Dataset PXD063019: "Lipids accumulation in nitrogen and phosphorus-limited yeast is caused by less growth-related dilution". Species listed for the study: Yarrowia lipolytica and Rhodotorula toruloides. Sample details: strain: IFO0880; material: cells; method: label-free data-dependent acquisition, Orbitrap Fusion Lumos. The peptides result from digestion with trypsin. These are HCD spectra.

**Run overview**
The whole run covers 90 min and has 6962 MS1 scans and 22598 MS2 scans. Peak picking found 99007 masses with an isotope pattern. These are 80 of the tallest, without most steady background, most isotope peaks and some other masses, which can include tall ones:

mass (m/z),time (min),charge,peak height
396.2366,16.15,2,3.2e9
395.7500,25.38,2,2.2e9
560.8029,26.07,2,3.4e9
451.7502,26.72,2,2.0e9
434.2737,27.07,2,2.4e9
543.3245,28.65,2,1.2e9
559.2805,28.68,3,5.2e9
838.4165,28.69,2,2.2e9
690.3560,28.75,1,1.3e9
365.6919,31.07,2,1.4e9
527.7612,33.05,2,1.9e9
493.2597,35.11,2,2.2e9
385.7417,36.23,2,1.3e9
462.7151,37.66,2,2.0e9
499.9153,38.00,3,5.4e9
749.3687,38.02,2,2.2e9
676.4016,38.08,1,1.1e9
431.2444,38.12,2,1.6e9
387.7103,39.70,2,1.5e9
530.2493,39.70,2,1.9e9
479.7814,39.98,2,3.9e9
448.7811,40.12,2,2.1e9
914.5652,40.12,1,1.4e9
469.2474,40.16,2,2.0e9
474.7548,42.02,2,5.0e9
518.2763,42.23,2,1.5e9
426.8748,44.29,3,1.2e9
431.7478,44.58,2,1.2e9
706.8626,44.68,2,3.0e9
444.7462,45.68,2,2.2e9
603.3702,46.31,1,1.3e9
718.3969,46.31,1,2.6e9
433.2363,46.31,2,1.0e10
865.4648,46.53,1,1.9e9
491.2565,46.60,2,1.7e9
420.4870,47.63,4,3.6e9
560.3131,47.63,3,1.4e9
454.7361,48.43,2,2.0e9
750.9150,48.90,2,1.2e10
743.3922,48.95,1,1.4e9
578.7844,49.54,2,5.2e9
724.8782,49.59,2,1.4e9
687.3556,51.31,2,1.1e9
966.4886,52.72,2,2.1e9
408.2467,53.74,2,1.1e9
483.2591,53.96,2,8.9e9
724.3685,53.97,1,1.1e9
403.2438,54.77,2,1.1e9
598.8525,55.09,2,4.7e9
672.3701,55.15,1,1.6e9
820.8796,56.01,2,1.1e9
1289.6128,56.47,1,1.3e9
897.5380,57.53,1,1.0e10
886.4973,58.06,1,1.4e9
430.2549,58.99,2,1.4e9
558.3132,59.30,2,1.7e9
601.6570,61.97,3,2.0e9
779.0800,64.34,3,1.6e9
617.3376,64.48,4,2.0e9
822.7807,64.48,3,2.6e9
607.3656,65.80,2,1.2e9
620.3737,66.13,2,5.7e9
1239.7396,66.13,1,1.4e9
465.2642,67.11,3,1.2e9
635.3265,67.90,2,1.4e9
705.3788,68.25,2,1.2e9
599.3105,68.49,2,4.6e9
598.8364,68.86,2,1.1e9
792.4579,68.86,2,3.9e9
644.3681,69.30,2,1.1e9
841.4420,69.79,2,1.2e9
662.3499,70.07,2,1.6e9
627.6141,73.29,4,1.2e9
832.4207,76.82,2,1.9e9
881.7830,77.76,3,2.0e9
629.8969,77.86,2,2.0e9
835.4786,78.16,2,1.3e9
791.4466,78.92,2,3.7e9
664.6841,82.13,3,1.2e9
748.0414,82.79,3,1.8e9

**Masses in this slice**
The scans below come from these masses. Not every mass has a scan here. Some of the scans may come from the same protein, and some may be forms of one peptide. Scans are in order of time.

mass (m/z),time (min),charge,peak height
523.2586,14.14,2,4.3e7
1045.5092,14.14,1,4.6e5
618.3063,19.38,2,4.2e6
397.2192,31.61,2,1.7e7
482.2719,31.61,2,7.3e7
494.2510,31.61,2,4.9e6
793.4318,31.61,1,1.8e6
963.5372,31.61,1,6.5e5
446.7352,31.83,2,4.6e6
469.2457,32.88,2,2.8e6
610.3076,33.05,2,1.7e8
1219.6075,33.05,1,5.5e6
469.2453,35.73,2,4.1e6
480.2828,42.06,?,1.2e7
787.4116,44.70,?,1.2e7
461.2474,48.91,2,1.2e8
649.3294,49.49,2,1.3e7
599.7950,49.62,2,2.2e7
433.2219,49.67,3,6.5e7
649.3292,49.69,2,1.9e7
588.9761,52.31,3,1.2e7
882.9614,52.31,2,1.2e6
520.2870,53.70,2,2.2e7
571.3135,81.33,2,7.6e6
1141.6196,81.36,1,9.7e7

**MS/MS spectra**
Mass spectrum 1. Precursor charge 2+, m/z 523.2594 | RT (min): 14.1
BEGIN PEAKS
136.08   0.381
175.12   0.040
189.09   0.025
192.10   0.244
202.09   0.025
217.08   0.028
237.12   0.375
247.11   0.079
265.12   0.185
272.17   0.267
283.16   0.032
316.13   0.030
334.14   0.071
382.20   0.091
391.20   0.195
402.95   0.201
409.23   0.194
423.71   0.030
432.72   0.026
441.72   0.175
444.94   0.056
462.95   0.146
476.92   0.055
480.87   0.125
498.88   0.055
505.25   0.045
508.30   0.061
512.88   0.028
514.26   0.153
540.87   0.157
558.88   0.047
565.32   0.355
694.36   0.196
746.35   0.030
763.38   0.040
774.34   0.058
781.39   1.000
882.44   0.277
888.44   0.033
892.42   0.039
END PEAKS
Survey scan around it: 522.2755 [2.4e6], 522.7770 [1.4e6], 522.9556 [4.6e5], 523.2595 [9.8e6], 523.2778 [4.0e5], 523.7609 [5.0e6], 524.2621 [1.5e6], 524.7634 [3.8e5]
Putative IDs:
- YTSEGVHPR (prob. 0.90)
Protein: T-complex protein 1 subunit zeta (AAT19DRAFT_10046, A0A2T0A1R3)
Peak labels: 781.39: y7 | 136.08: imm. Y | 237.12: a2 | 565.32: y5 | 882.44: y8 | 272.17: y2 | 694.36: y6 | 391.20: y7 2+ | 409.23: y3 | 265.12: b2 | 441.72: y8 2+ | 514.26: precursor-H2O 2+ | 382.20: y7-H2O 2+ | 247.11: b2-H2O | 334.14: b3-H2O | 508.30: y4 | 774.34: b7 | 763.38: y7-H2O | 175.12: y1 | 283.16: y5 2+ | 746.35: a7 | 217.08: int(SE) | 432.72: y8-H2O 2+ | 189.09: int(TS)

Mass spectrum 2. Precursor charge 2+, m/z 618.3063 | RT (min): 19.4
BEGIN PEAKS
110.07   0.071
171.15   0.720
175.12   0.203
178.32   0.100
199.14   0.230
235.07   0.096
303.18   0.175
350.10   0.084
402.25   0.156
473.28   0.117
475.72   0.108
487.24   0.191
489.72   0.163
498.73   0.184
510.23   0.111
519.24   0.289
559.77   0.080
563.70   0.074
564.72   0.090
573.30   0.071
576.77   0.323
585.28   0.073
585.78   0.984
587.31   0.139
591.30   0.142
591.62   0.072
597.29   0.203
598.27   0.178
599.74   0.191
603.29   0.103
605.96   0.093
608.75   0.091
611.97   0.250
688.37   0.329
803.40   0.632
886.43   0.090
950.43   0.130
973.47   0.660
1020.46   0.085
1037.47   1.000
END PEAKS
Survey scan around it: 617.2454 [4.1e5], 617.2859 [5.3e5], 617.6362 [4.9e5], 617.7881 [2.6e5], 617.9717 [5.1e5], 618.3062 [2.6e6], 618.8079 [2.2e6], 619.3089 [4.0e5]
Putative IDs:
- VVSM[Oxidation]DTNAVQR (prob. 0.99)
Protein: AP-1 complex subunit gamma (FGENESH: predicted gene_10.167, A0A0K3CII3)
Peak labels: 1037.47: y9 | 171.15: a2 | 973.47: y9-CH4SO | 803.40: y7 | 688.37: y6 | 519.24: y9 2+ | 199.14: b2 | 175.12: y1 | 487.24: y9-CH4SO 2+ | 303.18: y2 | 402.25: y3 | 950.43: y8 | 473.28: y4 | 510.23: y9-H2O 2+ | 475.72: y8 2+ | 235.07: int(SM[Oxidation]) | 886.43: y8-CH4SO | 350.10: int(SM[Oxidation]D) | 559.77: y10-H2O 2+ | 585.28: b6-CH4SO

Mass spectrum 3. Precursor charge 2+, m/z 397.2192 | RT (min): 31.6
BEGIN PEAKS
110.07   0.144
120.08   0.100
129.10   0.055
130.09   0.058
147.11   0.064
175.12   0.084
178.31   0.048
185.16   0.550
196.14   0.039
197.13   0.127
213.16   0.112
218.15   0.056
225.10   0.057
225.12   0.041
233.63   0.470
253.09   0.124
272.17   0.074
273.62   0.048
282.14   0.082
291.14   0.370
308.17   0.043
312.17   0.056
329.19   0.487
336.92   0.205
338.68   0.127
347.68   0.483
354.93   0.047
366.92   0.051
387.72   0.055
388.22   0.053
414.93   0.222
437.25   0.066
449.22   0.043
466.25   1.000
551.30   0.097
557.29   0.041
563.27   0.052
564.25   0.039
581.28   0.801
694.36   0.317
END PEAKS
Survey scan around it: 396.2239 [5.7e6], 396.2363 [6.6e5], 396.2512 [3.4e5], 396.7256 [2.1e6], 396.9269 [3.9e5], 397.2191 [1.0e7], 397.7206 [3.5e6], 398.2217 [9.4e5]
Putative IDs:
- VLDHGPR (prob. 0.99)
Protein: T-complex protein 1 subunit zeta (AAT19DRAFT_10046, A0A2T0A1R3)
Peak labels: 466.25: y4 | 581.28: y5 | 185.16: a2 | 329.19: y3 | 347.68: y6 2+ | 233.63: y4 2+ | 291.14: y5 2+ | 694.36: y6 | 110.07: imm. H | 338.68: y6-H2O 2+ | 253.09: int(DH) | 213.16: b2 | 175.12: y1 | 282.14: y5-H2O 2+ | 272.17: y2 | 225.10: int(DH-CO) | 312.17: y3-NH3 | 388.22: precursor-H2O 2+ | 563.27: y5-H2O | 449.22: y4-NH3 | 564.25: y5-NH3

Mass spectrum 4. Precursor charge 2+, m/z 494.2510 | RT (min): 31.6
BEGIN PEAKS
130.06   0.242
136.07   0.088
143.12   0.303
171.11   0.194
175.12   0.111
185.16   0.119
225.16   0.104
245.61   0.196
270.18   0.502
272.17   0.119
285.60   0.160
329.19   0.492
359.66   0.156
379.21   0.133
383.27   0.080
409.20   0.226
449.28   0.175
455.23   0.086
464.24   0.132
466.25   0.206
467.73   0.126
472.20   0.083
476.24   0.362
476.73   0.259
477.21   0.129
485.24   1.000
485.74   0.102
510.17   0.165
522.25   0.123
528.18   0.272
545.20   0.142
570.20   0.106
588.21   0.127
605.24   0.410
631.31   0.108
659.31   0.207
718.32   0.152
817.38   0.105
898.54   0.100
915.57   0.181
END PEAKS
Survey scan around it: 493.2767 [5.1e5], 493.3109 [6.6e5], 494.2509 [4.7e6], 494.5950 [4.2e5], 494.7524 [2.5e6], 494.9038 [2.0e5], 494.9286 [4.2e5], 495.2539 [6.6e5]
Relative to scan 3, the neutral mass is about 194.06 Da heavier. The two peak together, so the shorter may have broken off the longer in the ion source. The peaks in common include that scan's y1, y2, y3 and y4.
Putative IDs:
- GLVLDHGPR and an aluminium ion in place of three protons (+23.958 Da), position not fixed by the fragments (prob. 0.90)
Protein: T-complex protein 1 subunit zeta (AAT19DRAFT_10046, A0A2T0A1R3)
Peak labels: 485.24: precursor-H2O 2+ | 270.18: b3 | 329.19: y3 | 605.24: y5 | 143.12: a2 | 409.20: y7 2+ | 659.31: b6 | 466.25: y4 | 171.11: b2 | 359.66: y6 2+ | 718.32: y6 | 588.21: y5-NH3 | 522.25: b5 | 272.17: y2 | 175.12: y1 | 631.31: a6 | 817.38: y7 | 485.74: precursor-NH3 2+ | 383.27: b4

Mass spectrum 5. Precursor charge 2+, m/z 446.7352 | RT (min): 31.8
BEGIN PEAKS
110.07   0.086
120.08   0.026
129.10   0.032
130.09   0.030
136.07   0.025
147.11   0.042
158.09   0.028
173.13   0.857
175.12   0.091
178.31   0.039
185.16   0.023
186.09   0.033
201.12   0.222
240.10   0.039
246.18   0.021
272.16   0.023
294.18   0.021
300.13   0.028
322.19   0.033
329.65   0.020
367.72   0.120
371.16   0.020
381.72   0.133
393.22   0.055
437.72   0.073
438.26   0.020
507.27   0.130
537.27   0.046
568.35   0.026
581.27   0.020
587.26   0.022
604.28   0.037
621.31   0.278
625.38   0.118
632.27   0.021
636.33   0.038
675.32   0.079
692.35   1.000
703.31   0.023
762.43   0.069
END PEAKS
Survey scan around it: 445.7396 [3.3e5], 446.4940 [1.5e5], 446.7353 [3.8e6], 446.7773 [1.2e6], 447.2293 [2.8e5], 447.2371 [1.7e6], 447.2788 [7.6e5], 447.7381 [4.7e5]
Putative IDs:
- SLAPHDPR (prob. 0.35)
- something unlisted (prob. 0.65)
Protein: sn-1-specific diacylglycerol lipase (RHTO0S_02e03092g, A0A061AHB2), if the peptide is right
Peak labels: 692.35: y6 | 173.13: a2 | 621.31: b6 | 201.12: b2 | 175.12: y1 | 110.07: imm. H | 675.32: y6-NH3 | 437.72: precursor-H2O 2+ | 604.28: y5-NH3 | 158.09: y1-NH3 | 272.16: b3

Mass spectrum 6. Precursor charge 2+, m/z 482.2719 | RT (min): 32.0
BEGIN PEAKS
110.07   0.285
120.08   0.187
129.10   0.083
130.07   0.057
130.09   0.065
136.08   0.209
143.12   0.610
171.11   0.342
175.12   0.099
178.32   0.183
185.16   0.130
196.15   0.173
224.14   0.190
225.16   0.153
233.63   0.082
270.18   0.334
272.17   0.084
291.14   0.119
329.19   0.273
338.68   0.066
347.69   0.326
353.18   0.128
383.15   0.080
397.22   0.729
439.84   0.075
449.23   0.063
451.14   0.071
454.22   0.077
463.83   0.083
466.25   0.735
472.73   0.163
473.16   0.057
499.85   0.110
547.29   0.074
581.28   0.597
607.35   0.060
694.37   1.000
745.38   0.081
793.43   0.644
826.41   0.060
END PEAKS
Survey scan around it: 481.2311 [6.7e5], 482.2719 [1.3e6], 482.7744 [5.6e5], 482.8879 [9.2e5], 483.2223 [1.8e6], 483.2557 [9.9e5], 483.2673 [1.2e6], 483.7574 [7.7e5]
Relative to scan 4, the neutral mass is about 23.96 Da lighter. The peaks in common include scan 4's b2, b3, y1, y2, y3 and y4. Shifted by that mass, divided by the ion's charge: scan 4's y5 to 581.28, y6 to 694.37, y6 2+ to 347.69, y7 to 793.43, y7 2+ to 397.22.
Putative IDs:
- GLVLDHGPR (prob. 0.99)
Protein: T-complex protein 1 subunit zeta (AAT19DRAFT_10046, A0A2T0A1R3)
Peak labels: 694.37: y6 | 466.25: y4 | 397.22: y7 2+ | 793.43: y7 | 143.12: a2 | 581.28: y5 | 171.11: b2 | 270.18: b3 | 347.69: y6 2+ | 110.07: imm. H | 329.19: y3 | 291.14: y5 2+ | 175.12: y1 | 272.17: y2 | 233.63: y4 2+ | 338.68: y6-H2O 2+ | 449.23: y4-NH3

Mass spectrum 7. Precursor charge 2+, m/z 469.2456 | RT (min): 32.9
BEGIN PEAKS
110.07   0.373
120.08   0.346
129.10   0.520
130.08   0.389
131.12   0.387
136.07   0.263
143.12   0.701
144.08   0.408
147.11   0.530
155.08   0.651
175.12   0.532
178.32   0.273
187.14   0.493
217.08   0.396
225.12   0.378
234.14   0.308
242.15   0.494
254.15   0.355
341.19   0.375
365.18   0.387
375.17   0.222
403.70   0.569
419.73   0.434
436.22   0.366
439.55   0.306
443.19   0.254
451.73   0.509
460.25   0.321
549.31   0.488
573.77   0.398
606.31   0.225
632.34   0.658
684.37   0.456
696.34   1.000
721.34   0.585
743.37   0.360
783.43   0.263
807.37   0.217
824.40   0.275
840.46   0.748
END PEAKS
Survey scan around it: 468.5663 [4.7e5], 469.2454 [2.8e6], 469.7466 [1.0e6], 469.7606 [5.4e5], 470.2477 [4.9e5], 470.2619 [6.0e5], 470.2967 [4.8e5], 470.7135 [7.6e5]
Putative IDs:
- LQM[Oxidation]LAMSK (prob. 0.99)
Protein: AP-1 complex subunit gamma (FGENESH: predicted gene_10.167, A0A0K3CII3)
Peak labels: 696.34: y6 | 632.34: y6-CH4SO | 403.70: y7-H2O 2+ | 147.11: y1 | 129.10: y1-H2O | 242.15: b2 | 549.31: y5 | 130.08: y1-NH3 | 225.12: b2-NH3 | 436.22: y4 | 234.14: y2 | 824.40: y7 | 807.37: y7-NH3

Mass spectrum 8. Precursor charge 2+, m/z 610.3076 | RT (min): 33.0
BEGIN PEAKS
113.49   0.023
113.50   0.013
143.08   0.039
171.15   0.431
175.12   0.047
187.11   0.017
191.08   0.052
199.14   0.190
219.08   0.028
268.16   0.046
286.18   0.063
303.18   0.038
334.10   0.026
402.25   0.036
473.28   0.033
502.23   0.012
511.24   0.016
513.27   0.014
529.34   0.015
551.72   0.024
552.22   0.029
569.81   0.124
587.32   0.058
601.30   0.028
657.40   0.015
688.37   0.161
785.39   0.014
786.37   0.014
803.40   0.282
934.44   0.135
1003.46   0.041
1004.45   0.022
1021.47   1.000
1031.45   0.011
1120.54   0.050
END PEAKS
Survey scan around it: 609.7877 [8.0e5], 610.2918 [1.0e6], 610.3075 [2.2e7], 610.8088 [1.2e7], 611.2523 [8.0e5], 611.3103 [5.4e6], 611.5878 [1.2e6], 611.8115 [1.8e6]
Compared with scan 2, this peptide measures about 16.00 Da lighter. Shared peaks include that scan's b2, y1, y2, y3, y4, y6 and y7. Shifted by that mass, divided by the ion's charge: that scan's y8 to 934.44, y9 to 1021.47, y9 2+ to 511.24.
Putative IDs:
- VVSMDTNAVQR (prob. 0.99)
Protein: AP-1 complex subunit gamma (FGENESH: predicted gene_10.167, A0A0K3CII3)
Peak labels: 1021.47: y9 | 171.15: a2 | 803.40: y7 | 199.14: b2 | 688.37: y6 | 934.44: y8 | 286.18: b3 | 587.32: y5 | 191.08: int(SM-CO) | 1120.54: y10 | 175.12: y1 | 268.16: b3-H2O | 1003.46: y9-H2O | 303.18: y2 | 402.25: y3 | 473.28: y4 | 219.08: int(SM) | 601.30: precursor-H2O 2+ | 334.10: int(SMD) | 1004.45: y9-NH3 | 187.11: int(VS) | 511.24: y9 2+ | 785.39: y7-H2O | 786.37: y7-NH3 | 502.23: y9-H2O 2+

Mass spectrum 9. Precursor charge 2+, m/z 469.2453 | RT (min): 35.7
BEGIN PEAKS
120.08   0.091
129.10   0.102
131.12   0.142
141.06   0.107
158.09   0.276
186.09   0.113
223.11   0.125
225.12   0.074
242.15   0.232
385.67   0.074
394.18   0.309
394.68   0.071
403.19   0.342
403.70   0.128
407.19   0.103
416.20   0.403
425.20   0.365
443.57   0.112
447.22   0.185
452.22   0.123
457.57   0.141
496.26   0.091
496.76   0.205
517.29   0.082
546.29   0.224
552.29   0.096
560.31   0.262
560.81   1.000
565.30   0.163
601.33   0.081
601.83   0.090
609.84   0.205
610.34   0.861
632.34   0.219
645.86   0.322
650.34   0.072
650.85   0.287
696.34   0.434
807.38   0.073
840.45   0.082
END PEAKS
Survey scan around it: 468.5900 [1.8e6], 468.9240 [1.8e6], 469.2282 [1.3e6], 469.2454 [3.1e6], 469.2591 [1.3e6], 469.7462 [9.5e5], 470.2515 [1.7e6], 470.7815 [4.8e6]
Putative IDs:
- LQMLAM[Oxidation]SK (prob. 0.90)
Protein: AP-1 complex subunit gamma (FGENESH: predicted gene_10.167, A0A0K3CII3)
Peak labels: 696.34: y6 | 242.15: b2 | 632.34: y6-CH4SO | 565.30: y5 | 403.70: y7-H2O 2+ | 452.22: y4 | 129.10: y1-H2O | 225.12: b2-NH3 | 807.38: y7-NH3

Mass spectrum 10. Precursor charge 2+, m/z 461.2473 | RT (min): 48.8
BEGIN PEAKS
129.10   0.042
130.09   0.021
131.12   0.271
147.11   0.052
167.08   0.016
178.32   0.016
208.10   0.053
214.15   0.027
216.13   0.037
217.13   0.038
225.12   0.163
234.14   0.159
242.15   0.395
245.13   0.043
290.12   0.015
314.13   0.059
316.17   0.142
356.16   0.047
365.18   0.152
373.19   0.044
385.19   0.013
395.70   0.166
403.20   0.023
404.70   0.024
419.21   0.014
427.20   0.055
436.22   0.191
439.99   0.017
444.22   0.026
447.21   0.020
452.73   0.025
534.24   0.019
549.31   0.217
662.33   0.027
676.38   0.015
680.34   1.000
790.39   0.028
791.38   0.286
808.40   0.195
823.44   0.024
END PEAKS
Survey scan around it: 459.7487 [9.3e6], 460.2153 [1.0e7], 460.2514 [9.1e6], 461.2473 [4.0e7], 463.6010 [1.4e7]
Relative to scan 9, the neutral mass is about 16.00 Da lighter. The peaks in common include that scan's b2. Shifted by that mass: scan 9's y4 to 436.22, y5 to 549.31, y6 to 680.34.
Putative IDs:
- LQMLAMSK (prob. 0.99)
Protein: AP-1 complex subunit gamma (FGENESH: predicted gene_10.167, A0A0K3CII3)
Peak labels: 680.34: y6 | 242.15: b2 | 791.38: y7-NH3 | 549.31: y5 | 808.40: y7 | 436.22: y4 | 395.70: y7-H2O 2+ | 225.12: b2-NH3 | 234.14: y2 | 365.18: y3 | 316.17: int(MLA) | 147.11: y1 | 356.16: b3-NH3 | 373.19: b3 | 245.13: int(ML) | 129.10: y1-H2O | 217.13: int(ML-CO) | 216.13: y2-H2O | 790.39: y7-H2O | 214.15: a2 | 662.33: y6-H2O | 444.22: int(QMLA) | 452.73: precursor-NH3 2+ | 404.70: y7 2+ | 403.20: int(LAMS) | 130.09: y1-NH3 | 447.21: int(MLAM) | 290.12: int(AMS)

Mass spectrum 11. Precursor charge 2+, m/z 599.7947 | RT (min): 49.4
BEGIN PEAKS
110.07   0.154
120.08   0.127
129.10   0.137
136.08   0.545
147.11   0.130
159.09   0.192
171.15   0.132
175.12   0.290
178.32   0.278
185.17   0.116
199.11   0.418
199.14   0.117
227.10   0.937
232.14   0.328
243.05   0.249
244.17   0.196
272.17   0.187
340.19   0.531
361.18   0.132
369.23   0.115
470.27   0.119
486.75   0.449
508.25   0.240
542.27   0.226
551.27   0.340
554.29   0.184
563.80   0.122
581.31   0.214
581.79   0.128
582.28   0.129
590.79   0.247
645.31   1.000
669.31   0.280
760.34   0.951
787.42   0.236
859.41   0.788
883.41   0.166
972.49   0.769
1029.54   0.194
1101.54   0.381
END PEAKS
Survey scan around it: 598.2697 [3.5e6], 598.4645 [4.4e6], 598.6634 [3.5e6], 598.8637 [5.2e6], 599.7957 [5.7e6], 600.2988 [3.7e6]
Putative IDs:
- PELVDHFEGR (prob. 0.99)
Protein: AP-1 complex subunit gamma (FGENESH: predicted gene_10.167, A0A0K3CII3)
Peak labels: 645.31: y5 | 760.34: y6 | 227.10: b2 | 859.41: y7 | 972.49: y8 | 340.19: b3 | 486.75: y8 2+ | 199.11: a2 | 1101.54: y9 | 551.27: y9 2+ | 232.14: y2 | 175.12: y1 | 590.79: precursor-H2O 2+ | 508.25: y4 | 542.27: y9-H2O 2+ | 554.29: b5 | 110.07: imm. H | 361.18: y3 | 120.08: imm. F

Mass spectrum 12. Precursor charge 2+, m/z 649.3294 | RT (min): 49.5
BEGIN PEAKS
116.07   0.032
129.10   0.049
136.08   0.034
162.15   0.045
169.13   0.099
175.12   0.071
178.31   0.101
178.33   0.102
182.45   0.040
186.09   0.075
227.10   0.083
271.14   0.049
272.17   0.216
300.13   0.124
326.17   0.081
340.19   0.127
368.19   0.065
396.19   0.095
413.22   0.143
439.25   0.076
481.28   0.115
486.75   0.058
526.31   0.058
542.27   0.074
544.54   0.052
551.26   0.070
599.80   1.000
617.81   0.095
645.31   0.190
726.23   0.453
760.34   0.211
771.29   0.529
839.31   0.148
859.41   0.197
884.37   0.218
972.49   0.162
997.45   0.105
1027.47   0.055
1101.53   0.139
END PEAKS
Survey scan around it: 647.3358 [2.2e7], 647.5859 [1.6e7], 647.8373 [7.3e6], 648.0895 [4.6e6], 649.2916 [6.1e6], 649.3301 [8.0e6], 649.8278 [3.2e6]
Relative to scan 11, this peptide measures about 99.07 Da heavier. The peaks in common include scan 11's y1, y5, y6, y7, y8, y8 2+, y9 and y9 2+. Shifted by that mass: that scan's b2 to 326.17 (b3 here), b3 to 439.25 (b4 here).
Putative IDs:
- VPELVDHFEGR (prob. 0.99)
Protein: AP-1 complex subunit gamma (FGENESH: predicted gene_10.167, A0A0K3CII3)
Peak labels: 599.80: y10 2+ | 760.34: y6 | 859.41: y7 | 645.31: y5 | 972.49: y8 | 1101.53: y9 | 340.19: int(PEL) | 169.13: a2 | 227.10: int(PE) | 326.17: b3 | 439.25: b4 | 542.27: y9-H2O 2+ | 175.12: y1 | 551.26: y9 2+ | 486.75: y8 2+

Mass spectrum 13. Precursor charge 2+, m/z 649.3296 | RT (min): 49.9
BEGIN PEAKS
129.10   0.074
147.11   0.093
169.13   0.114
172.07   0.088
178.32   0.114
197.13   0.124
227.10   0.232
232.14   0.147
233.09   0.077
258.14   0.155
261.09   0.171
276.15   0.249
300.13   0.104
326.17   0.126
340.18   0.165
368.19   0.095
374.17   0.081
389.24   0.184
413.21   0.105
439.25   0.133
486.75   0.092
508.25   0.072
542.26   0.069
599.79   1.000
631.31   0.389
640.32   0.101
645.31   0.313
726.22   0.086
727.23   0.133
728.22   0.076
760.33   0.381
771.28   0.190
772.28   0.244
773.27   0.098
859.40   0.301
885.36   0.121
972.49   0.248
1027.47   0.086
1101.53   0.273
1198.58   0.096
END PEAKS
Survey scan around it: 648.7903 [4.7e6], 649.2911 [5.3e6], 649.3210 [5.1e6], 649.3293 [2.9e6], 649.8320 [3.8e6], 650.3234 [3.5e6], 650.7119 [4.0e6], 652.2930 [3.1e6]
The same precursor as scan 12 and at about the same time. The peaks in common include that scan's b4, y5, y6, y7, y8, y8 2+, y9 and y10 2+.
Putative IDs:
- VPELVDHFEGR (prob. 0.99)
Protein: AP-1 complex subunit gamma (FGENESH: predicted gene_10.167, A0A0K3CII3)
Peak labels: 599.79: y10 2+ | 760.33: y6 | 645.31: y5 | 859.40: y7 | 1101.53: y9 | 972.49: y8 | 227.10: int(PE) | 340.18: int(PEL) | 232.14: y2 | 439.25: b4 | 326.17: b3 | 197.13: b2 | 169.13: a2 | 640.32: precursor-H2O 2+ | 1198.58: y10 | 486.75: y8 2+ | 508.25: y4 | 542.26: y9-H2O 2+

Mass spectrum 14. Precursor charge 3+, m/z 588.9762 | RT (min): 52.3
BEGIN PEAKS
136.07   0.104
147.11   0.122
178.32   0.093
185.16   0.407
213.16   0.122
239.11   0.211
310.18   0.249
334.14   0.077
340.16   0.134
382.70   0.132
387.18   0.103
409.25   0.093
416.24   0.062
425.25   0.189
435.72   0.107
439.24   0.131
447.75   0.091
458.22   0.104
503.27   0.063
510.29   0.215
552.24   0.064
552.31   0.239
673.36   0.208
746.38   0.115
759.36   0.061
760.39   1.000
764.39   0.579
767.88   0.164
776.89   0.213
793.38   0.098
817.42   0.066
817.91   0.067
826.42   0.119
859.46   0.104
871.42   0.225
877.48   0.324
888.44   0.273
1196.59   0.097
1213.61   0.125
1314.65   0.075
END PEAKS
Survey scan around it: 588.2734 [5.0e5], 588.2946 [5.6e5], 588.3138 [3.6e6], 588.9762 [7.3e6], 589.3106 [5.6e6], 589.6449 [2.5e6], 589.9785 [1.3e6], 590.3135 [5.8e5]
Putative IDs:
- LVTHTPDLQSYTVYK (prob. 0.99)
Protein: AP-1 complex subunit gamma (FGENESH: predicted gene_10.167, A0A0K3CII3)
Peak labels: 760.39: y6 | 764.39: b7 | 185.16: a2 | 877.48: b8 | 888.44: y7 | 310.18: y2 | 552.31: b5 | 871.42: y7-NH3 | 510.29: y4 | 776.89: y13 2+ | 239.11: int(TH) | 673.36: y5 | 767.88: y13-H2O 2+ | 340.16: int(THT) | 382.70: b7 2+ | 1213.61: y10 | 147.11: y1 | 213.16: b2 | 826.42: y14 2+ | 746.38: b7-H2O | 435.72: y7-H2O 2+ | 136.07: imm. Y | 859.46: b8-H2O | 1196.59: y10-NH3 | 409.25: y3 | 1314.65: y11 | 817.91: y14-NH3 2+ | 817.42: y14-H2O 2+ | 503.27: b9 2+

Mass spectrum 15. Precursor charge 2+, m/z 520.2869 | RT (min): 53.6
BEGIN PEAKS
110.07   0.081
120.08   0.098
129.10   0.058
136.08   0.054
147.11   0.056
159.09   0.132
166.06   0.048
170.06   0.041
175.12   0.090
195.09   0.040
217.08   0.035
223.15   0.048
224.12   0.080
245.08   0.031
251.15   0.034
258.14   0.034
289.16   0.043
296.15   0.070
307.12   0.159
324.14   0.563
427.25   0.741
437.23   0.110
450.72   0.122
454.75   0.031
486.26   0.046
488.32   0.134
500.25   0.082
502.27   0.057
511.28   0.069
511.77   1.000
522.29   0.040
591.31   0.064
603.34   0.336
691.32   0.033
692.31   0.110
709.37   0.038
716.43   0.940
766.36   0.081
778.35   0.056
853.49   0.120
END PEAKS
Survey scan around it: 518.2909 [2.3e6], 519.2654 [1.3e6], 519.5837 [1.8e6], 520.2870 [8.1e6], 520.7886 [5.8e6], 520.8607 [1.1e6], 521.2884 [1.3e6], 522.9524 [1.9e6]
Putative IDs:
- WHIDTVLR (prob. 0.98)
Protein: AP-1 complex subunit gamma (FGENESH: predicted gene_10.167, A0A0K3CII3)
Peak labels: 511.77: precursor-NH3 2+ | 716.43: y6 | 427.25: y7 2+ | 324.14: b2 | 603.34: y5 | 488.32: y4 | 159.09: imm. W | 853.49: y7 | 437.23: b3 | 175.12: y1 | 110.07: imm. H | 296.15: a2 | 511.28: precursor-H2O 2+ | 223.15: int(HI-CO) | 217.08: int(DT) | 251.15: int(HI)

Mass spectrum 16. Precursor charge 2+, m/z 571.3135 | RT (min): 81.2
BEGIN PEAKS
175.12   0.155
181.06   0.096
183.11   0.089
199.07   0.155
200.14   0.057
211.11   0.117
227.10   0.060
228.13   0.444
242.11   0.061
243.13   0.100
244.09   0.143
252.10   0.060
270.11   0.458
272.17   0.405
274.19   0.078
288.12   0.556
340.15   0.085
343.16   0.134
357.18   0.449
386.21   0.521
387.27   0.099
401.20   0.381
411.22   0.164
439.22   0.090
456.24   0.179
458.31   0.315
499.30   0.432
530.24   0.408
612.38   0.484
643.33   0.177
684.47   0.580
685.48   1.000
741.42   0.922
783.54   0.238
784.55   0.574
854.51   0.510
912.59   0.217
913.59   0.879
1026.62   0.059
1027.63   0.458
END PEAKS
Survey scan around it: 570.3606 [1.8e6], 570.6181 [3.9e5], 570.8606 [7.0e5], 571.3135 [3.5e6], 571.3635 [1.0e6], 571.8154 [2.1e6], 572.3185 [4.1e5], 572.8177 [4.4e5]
Putative IDs:
- [Acetyl]-SSALELLNPR (prob. 0.99)
Protein: T-complex protein 1 subunit zeta (AAT19DRAFT_10046, A0A2T0A1R3)
Peak labels: 741.42: y6 | 288.12: b3 | 386.21: y3 | 854.51: y7 | 612.38: y5 | 270.11: b3-H2O | 499.30: y4 | 530.24: b5 | 272.17: y2 | 401.20: b4 | 643.33: b6 | 199.07: b2-H2O | 175.12: y1 | 243.13: int(LE)
Apparently also in the isolation window: INEVLLALVR [z=2] - 228.13: b2 | 274.19: y2 | 357.18: b3 | 387.27: y3 | 456.24: b4 | 458.31: y4 | 684.47: y6 | 783.54: y7 | 912.59: y8 | 1026.62: y9

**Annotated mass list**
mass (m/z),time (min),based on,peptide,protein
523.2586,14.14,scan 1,YTSEGVHPR,T-complex protein 1 subunit zeta (A0A2T0A1R3)
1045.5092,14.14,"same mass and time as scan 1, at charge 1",YTSEGVHPR,T-complex protein 1 subunit zeta (A0A2T0A1R3)
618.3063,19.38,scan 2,VVSM[Oxidation]DTNAVQR,AP-1 complex subunit gamma (A0A0K3CII3)
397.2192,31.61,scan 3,VLDHGPR,T-complex protein 1 subunit zeta (A0A2T0A1R3)
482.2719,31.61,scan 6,GLVLDHGPR,T-complex protein 1 subunit zeta (A0A2T0A1R3)
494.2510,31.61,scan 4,GLVLDHGPR with an aluminium ion in place of three protons (+23.958 Da); the site is not settled,T-complex protein 1 subunit zeta (A0A2T0A1R3)
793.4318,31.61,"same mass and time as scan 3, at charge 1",VLDHGPR,T-complex protein 1 subunit zeta (A0A2T0A1R3)
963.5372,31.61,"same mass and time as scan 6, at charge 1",GLVLDHGPR,T-complex protein 1 subunit zeta (A0A2T0A1R3)
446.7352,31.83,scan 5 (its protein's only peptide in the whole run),SLAPHDPR (only a guess),"sn-1-specific diacylglycerol lipase (A0A061AHB2), if the peptide is right (rests on one peptide)"
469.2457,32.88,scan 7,LQM[Oxidation]LAMSK,AP-1 complex subunit gamma (A0A0K3CII3)
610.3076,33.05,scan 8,VVSMDTNAVQR,AP-1 complex subunit gamma (A0A0K3CII3)
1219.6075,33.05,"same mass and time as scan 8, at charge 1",VVSMDTNAVQR,AP-1 complex subunit gamma (A0A0K3CII3)
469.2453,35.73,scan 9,LQMLAM[Oxidation]SK,AP-1 complex subunit gamma (A0A0K3CII3)
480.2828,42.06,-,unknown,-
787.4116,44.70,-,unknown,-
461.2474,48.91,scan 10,LQMLAMSK,AP-1 complex subunit gamma (A0A0K3CII3)
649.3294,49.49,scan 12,VPELVDHFEGR,AP-1 complex subunit gamma (A0A0K3CII3)
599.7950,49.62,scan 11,PELVDHFEGR,AP-1 complex subunit gamma (A0A0K3CII3)
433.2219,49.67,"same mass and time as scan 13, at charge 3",VPELVDHFEGR,AP-1 complex subunit gamma (A0A0K3CII3)
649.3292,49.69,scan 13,VPELVDHFEGR,AP-1 complex subunit gamma (A0A0K3CII3)
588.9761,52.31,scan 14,LVTHTPDLQSYTVYK,AP-1 complex subunit gamma (A0A0K3CII3)
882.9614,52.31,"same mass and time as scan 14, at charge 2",LVTHTPDLQSYTVYK,AP-1 complex subunit gamma (A0A0K3CII3)
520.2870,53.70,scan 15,WHIDTVLR,AP-1 complex subunit gamma (A0A0K3CII3)
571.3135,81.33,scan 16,[Acetyl]-SSALELLNPR,T-complex protein 1 subunit zeta (A0A2T0A1R3)
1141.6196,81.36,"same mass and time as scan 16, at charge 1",[Acetyl]-SSALELLNPR,T-complex protein 1 subunit zeta (A0A2T0A1R3)

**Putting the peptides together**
- Scans 1, 3, 4, 6 and 16: 4 peptides of T-complex protein 1 subunit zeta (AAT19DRAFT_10046, A0A2T0A1R3). These scans cover residues 2-11, 110-118 and 227-235 of its 568 residues.
- Scans 2, 7, 8, 9, 10, 11, 12, 13, 14 and 15: 6 peptides of AP-1 complex subunit gamma (FGENESH: predicted gene_10.167, A0A0K3CII3). These scans cover residues 168-178, 333-343, 415-422, 442-456 and 787-794 of its 849 residues.